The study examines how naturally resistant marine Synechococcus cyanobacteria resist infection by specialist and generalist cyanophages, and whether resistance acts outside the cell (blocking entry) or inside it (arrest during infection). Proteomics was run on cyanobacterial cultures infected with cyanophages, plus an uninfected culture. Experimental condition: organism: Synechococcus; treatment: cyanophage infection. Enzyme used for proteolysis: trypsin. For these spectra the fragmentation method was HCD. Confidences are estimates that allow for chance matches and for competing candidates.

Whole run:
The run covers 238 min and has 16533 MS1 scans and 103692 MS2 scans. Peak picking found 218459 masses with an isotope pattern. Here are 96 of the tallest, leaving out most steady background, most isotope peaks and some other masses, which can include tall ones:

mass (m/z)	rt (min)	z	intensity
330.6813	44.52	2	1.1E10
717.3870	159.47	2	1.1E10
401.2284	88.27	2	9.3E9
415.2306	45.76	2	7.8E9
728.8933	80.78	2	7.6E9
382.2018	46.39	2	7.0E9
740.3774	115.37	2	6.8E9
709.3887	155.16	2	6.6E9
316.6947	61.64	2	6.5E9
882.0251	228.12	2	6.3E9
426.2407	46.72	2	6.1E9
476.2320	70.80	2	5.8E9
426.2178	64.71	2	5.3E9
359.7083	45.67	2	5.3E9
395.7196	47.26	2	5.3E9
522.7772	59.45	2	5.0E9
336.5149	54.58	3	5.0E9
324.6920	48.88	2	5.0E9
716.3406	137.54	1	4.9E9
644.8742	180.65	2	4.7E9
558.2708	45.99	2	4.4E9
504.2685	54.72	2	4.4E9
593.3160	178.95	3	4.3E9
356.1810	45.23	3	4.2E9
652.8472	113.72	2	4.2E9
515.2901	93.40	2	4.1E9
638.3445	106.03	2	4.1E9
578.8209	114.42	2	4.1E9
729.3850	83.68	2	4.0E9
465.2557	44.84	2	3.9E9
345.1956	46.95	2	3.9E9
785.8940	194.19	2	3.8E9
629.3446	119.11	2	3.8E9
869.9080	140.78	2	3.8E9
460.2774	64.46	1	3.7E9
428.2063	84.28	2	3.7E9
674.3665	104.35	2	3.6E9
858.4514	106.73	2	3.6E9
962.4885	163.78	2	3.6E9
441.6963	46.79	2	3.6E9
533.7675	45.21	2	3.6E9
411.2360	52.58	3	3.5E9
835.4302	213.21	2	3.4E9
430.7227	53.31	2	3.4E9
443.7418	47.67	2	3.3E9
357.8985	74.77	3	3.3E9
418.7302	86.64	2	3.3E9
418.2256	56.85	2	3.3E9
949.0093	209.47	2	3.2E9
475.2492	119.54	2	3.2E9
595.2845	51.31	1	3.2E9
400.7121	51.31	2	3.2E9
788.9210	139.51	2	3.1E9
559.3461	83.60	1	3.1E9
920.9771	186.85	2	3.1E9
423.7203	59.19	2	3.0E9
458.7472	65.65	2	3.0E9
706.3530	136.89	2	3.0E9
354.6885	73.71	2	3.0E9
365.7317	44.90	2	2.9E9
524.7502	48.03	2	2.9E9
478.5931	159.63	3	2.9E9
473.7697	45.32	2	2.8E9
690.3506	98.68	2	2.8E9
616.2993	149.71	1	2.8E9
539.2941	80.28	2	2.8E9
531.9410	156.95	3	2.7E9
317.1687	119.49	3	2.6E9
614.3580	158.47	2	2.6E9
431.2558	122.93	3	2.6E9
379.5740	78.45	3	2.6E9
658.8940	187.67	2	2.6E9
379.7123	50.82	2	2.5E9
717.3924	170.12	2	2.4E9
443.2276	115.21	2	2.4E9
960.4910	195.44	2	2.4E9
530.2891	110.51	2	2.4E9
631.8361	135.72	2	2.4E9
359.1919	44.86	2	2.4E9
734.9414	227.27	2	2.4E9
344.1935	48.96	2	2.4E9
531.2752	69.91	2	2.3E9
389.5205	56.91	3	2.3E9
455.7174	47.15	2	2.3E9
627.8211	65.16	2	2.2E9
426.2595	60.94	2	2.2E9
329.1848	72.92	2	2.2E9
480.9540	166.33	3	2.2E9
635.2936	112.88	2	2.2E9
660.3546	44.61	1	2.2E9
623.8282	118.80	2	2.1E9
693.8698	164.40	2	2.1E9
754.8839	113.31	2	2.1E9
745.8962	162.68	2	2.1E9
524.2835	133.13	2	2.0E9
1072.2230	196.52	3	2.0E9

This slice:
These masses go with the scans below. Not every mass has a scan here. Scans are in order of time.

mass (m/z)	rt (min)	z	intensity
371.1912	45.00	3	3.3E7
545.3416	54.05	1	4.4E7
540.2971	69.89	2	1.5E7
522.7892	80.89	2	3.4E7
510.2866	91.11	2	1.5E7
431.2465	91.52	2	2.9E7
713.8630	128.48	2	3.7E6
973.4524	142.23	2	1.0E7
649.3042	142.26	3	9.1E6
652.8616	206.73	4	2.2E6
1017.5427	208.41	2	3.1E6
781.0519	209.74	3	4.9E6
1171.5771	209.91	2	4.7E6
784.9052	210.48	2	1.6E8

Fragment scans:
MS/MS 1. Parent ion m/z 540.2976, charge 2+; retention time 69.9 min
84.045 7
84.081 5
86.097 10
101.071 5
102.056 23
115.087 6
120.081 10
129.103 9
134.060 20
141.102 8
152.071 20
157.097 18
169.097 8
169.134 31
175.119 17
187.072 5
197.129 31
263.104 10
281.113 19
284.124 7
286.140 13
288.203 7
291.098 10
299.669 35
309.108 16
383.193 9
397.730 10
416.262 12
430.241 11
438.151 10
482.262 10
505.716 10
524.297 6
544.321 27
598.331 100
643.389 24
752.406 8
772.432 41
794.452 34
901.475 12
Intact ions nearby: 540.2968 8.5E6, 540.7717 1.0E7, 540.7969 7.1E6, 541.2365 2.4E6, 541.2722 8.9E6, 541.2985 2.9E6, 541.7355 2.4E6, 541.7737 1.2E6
Shortlist:
#1 VGEPVPAPASR | 99%
Ions assigned: 84.045 is imm E-H2O; 102.056 is imm E; 129.103 is a2; 157.097 is b2; 175.119 is y1; 284.124 is internal-GEP; 286.140 is b3; 299.669 is y6(2+); 383.193 is b4; 397.730 is y8(2+); 430.241 is y4; 482.262 is b5; 598.331 is y6; 794.452 is y8

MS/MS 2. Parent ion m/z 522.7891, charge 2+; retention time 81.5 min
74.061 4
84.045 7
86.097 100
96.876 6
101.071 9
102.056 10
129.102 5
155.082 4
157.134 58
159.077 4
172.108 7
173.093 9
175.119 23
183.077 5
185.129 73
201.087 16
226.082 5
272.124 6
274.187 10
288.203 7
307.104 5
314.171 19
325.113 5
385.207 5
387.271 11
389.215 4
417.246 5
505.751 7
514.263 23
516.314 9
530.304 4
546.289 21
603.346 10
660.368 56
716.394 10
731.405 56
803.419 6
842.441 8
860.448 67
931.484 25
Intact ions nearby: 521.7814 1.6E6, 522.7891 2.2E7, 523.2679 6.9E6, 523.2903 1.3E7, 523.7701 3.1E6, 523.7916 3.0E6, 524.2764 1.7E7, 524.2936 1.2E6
Shortlist:
#1 LAEAGSEIVR | 99%
Ions assigned: 84.045 is imm E-H2O; 86.097 is imm L/I; 102.056 is imm E; 157.134 is a2; 173.093 is internal-AE-CO; 175.119 is y1; 183.077 is internal-AE-H2O; 185.129 is b2; 201.087 is internal-AE; 272.124 is internal-AEA; 274.187 is y2; 314.171 is b3; 385.207 is b4; 387.271 is y3; 516.314 is y4; 603.346 is y5; 660.368 is y6; 731.405 is y7; 842.441 is y8-H2O; 860.448 is y8; 931.484 is y9

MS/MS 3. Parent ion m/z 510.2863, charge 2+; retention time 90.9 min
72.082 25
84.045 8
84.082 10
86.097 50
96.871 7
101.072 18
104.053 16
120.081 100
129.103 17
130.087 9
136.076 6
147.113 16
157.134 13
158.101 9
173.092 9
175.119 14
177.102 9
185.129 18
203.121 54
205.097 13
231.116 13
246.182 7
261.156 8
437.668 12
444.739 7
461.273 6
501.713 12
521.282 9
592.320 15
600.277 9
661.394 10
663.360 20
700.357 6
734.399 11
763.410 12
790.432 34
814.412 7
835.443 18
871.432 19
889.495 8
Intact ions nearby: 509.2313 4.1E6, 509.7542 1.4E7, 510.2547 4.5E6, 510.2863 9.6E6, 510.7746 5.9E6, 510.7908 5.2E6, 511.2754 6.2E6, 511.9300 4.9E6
Shortlist:
#1 IATAAAAFQR | 99%
Ions assigned: 84.045 is imm Q-NH3; 86.097 is imm L/I; 101.072 is imm Q; 120.081 is imm F; 157.134 is a2; 173.092 is internal-AT; 175.119 is y1; 185.129 is b2; 444.739 is y9-H2O(2+); 521.282 is y4; 592.320 is y5; 663.360 is y6; 734.399 is y7; 835.443 is y8

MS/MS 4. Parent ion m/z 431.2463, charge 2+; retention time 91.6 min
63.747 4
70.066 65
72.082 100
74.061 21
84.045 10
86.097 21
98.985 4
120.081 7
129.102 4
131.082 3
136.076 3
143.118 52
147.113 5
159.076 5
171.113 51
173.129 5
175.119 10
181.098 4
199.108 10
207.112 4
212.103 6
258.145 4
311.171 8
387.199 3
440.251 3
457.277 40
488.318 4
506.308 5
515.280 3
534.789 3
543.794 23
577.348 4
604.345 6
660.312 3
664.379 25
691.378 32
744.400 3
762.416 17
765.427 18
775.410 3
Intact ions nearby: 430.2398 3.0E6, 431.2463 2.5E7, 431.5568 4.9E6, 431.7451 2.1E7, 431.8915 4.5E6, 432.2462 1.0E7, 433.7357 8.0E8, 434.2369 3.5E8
Shortlist:
#1 VASFPNVK | 99%
Ions assigned: 70.066 is imm P; 72.082 is imm V; 120.081 is imm F; 129.102 is y1-H2O; 131.082 is internal-AS-CO; 143.118 is a2; 147.113 is y1; 159.076 is internal-AS; 171.113 is b2; 212.103 is internal-PN; 258.145 is b3; 311.171 is internal-PNV; 387.199 is b4-H2O; 440.251 is y4-NH3; 457.277 is y4; 604.345 is y5; 691.378 is y6; 744.400 is y7-H2O; 762.416 is y7

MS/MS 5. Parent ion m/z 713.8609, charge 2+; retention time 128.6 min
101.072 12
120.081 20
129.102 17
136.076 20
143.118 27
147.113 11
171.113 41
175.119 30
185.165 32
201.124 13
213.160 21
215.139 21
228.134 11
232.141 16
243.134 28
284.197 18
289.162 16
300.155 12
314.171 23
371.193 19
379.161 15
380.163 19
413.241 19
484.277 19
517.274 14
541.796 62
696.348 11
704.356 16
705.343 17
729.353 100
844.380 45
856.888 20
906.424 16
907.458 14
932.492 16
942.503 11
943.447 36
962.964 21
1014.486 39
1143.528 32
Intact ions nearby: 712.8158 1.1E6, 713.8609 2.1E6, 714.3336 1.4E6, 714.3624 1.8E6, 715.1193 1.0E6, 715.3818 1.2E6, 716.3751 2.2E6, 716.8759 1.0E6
Shortlist:
#1 AVIEAVDPDLDNR | 99%
Ions assigned: 143.118 is a2; 171.113 is b2; 175.119 is y1; 185.165 is internal-VI-CO; 213.160 is internal-VI; 215.139 is internal-IE-CO; 243.134 is internal-IE; 284.197 is b3; 289.162 is y2; 300.155 is internal-EAV; 314.171 is internal-IEA; 413.241 is b4; 484.277 is b5; 517.274 is y4; 705.343 is precursor-NH3(2+); 729.353 is y6; 844.380 is y7; 943.447 is y8; 1014.486 is y9; 1143.528 is y10

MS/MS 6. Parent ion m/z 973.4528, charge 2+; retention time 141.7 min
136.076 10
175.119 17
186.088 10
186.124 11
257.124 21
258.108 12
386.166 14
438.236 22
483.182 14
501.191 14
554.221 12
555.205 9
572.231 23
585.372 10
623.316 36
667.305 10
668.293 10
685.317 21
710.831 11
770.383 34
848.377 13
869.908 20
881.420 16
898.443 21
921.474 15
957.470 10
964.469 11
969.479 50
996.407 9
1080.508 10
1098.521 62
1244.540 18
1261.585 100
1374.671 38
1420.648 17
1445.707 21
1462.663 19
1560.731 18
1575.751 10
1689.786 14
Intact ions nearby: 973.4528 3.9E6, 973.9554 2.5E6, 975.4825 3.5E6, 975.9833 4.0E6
Shortlist:
#1 AGQEDALYEAQFGQYQK | 99%
Ions assigned: 136.076 is imm Y; 186.088 is internal-GQ; 257.124 is b3; 258.108 is internal-QE; 386.166 is b4; 438.236 is y3; 483.182 is b5-H2O; 501.191 is b5; 554.221 is b6-H2O; 555.205 is b6-NH3; 572.231 is b6; 623.316 is y5; 667.305 is b7-H2O; 668.293 is b7-NH3; 685.317 is b7; 770.383 is y6; 848.377 is b8; 881.420 is y7-NH3; 898.443 is y7; 969.479 is y8; 1080.508 is y9-H2O; 1098.521 is y9; 1261.585 is y10; 1374.671 is y11; 1445.707 is y12; 1560.731 is y13; 1689.786 is y14

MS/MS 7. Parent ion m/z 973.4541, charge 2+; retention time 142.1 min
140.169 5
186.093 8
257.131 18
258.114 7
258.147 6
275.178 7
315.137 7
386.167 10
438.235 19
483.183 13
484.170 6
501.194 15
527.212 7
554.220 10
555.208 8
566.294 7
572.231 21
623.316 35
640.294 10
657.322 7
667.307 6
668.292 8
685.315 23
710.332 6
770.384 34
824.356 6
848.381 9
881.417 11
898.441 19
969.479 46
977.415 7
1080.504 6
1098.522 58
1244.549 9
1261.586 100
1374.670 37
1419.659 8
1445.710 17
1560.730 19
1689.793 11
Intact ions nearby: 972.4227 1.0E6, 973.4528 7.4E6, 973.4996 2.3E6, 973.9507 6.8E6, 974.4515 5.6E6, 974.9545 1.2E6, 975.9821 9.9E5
Same precursor as scan 6 and at about the same time. Shared peaks include scan 6's y6, y7, y8, y9, y10, y11, y12 and y13.
Shortlist:
#1 AGQEDALYEAQFGQYQK | 99%
Ions assigned: 258.147 is y2-NH3; 386.167 is b4; 438.235 is y3; 483.183 is b5-H2O; 484.170 is b5-NH3; 501.194 is b5; 554.220 is b6-H2O; 555.208 is b6-NH3; 566.294 is y4; 572.231 is b6; 623.316 is y5; 657.322 is a7; 667.307 is b7-H2O; 668.292 is b7-NH3; 685.315 is b7; 770.384 is y6; 848.381 is b8; 881.417 is y7-NH3; 898.441 is y7; 969.479 is y8; 977.415 is b9; 1080.504 is y9-H2O; 1098.522 is y9; 1244.549 is y10-NH3; 1261.586 is y10; 1374.670 is y11; 1445.710 is y12; 1560.730 is y13

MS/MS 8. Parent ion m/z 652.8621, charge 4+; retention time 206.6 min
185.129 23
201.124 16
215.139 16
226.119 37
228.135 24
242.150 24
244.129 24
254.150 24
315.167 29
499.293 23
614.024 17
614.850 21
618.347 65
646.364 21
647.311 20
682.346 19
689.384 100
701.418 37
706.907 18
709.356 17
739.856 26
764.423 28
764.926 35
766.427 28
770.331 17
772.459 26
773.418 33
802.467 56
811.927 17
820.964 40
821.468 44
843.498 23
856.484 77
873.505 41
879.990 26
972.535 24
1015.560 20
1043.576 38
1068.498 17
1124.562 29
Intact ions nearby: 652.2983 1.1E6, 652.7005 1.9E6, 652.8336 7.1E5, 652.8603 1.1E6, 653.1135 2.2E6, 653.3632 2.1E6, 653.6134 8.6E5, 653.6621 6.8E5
Shortlist:
#1 GTIQVPAAADKEQLEALALASEIAAK | 60%
Ions assigned: 201.124 is y2-NH3; 254.150 is b3-H2O; 315.167 is internal-ADK; 499.293 is b5; 618.347 is y6; 689.384 is y7; 802.467 is y8; 811.927 is b16(2+); 856.484 is y9-NH3; 873.505 is y9

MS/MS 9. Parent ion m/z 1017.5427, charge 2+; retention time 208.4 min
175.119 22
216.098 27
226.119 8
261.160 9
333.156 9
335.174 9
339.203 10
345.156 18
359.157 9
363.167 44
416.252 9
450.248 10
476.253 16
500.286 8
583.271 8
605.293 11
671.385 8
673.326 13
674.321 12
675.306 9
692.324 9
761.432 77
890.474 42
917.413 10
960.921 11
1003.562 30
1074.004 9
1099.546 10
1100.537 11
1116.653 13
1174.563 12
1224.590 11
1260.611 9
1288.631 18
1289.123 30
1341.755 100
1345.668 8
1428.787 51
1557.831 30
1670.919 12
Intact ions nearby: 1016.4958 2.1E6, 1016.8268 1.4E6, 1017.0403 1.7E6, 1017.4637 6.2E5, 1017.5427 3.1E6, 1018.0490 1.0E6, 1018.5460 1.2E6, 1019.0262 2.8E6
Shortlist:
#1 NTFLESPQLLEPTLQFR as its M+1 isotope | 99%
Ions assigned: 175.119 is y1; 216.098 is b2; 226.119 is internal-PQ; 261.160 is internal-FL; 335.174 is a3; 339.203 is internal-PQL; 345.156 is b3-H2O; 363.167 is b3; 450.248 is y3; 476.253 is b4; 605.293 is b5; 671.385 is y11(2+); 674.321 is b6-H2O; 675.306 is b6-NH3; 692.324 is b6; 761.432 is y6; 890.474 is y7; 1003.562 is y8; 1116.653 is y9; 1341.755 is y11; 1428.787 is y12; 1557.831 is y13; 1670.919 is y14

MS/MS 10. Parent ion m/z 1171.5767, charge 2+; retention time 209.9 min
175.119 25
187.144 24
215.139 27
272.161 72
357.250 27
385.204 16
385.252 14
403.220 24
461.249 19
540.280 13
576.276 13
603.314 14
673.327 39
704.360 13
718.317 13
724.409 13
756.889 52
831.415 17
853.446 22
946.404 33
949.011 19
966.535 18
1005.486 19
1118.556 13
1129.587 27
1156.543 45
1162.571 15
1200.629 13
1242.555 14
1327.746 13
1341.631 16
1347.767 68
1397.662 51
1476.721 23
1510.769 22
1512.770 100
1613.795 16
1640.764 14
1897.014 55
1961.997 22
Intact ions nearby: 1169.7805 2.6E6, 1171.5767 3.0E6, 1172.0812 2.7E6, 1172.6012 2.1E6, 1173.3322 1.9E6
Shortlist:
#1 ADWVM[Oxidation]VLLPDEFQKDVYEK as its M+1 isotope | 35%
Ions assigned: 718.317 is b6; 831.415 is b7; 853.446 is y14-NH3(2+); 1162.571 is precursor-NH3(2+); 1397.662 is y11; 1510.769 is y12

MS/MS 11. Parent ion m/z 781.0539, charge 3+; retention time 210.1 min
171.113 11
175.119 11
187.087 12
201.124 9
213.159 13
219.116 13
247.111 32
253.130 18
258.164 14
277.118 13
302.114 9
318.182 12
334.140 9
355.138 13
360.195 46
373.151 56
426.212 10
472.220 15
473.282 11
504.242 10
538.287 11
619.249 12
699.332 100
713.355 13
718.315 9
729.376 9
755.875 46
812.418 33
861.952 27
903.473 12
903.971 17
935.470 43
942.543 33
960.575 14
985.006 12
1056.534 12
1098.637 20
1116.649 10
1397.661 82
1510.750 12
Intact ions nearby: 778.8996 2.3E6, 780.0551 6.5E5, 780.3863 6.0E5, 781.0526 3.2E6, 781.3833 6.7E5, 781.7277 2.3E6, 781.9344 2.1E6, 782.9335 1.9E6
Shortlist:
#1 ADWVM[Oxidation]VLLPDEFQKDVYEK | 90%
Ions assigned: 213.159 is internal-VL; 219.116 is internal-VM[Oxidation]-CO; 247.111 is internal-VM[Oxidation]; 277.118 is internal-EF; 302.114 is internal-DW; 355.138 is b3-H2O; 360.195 is internal-M[Oxidation]VL; 373.151 is b3; 472.220 is b4; 473.282 is internal-M[Oxidation]VLL; 538.287 is y4; 619.249 is b5; 699.332 is y11(2+); 755.875 is y12(2+); 812.418 is y13(2+); 861.952 is y14(2+); 903.473 is y15-CH4SO(2+); 903.971 is y15-CH4SO(2+) 13C; 935.470 is y15(2+); 985.006 is y16(2+); 1056.534 is y8; 1397.661 is y11; 1510.750 is y12

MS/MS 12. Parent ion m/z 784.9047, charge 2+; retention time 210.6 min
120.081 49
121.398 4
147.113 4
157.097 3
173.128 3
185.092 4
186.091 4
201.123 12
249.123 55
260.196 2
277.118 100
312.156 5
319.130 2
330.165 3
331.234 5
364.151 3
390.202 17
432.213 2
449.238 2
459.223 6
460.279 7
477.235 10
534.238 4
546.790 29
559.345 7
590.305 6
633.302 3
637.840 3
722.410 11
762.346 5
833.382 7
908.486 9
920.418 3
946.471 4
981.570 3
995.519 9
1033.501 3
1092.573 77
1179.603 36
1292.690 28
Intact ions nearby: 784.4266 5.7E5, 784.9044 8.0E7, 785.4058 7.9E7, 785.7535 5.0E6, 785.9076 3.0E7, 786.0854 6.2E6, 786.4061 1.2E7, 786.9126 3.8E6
Shortlist:
#1 FELSPSWYVEALK | 99%
Ions assigned: 120.081 is imm F; 147.113 is y1; 157.097 is internal-SP-CO; 173.128 is internal-LS-CO; 185.092 is internal-SP; 201.123 is internal-LS; 249.123 is a2; 260.196 is y2; 277.118 is b2; 312.156 is internal-ELS-H2O; 330.165 is internal-ELS; 331.234 is y3; 390.202 is b3; 449.238 is a4; 459.223 is b4-H2O; 460.279 is y4; 477.235 is b4; 534.238 is internal-PSWY; 546.790 is y9(2+); 559.345 is y5; 590.305 is y10(2+); 633.302 is internal-PSWYV; 637.840 is y11-H2O(2+); 722.410 is y6; 762.346 is internal-PSWYVE; 908.486 is y7; 995.519 is y8; 1092.573 is y9; 1179.603 is y10; 1292.690 is y11

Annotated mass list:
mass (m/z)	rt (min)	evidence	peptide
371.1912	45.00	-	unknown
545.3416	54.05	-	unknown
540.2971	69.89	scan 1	VGEPVPAPASR
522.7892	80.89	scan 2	LAEAGSEIVR
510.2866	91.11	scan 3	IATAAAAFQR
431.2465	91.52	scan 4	VASFPNVK
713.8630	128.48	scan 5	AVIEAVDPDLDNR
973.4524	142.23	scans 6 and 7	AGQEDALYEAQFGQYQK
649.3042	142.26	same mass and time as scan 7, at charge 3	AGQEDALYEAQFGQYQK
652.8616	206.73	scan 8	GTIQVPAAADKEQLEALALASEIAAK (uncertain)
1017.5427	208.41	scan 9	NTFLESPQLLEPTLQFR as its M+1 isotope
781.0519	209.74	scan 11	ADWVM[Oxidation]VLLPDEFQKDVYEK
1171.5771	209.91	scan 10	ADWVM[Oxidation]VLLPDEFQKDVYEK as its M+1 isotope (only a guess)
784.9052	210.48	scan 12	FELSPSWYVEALK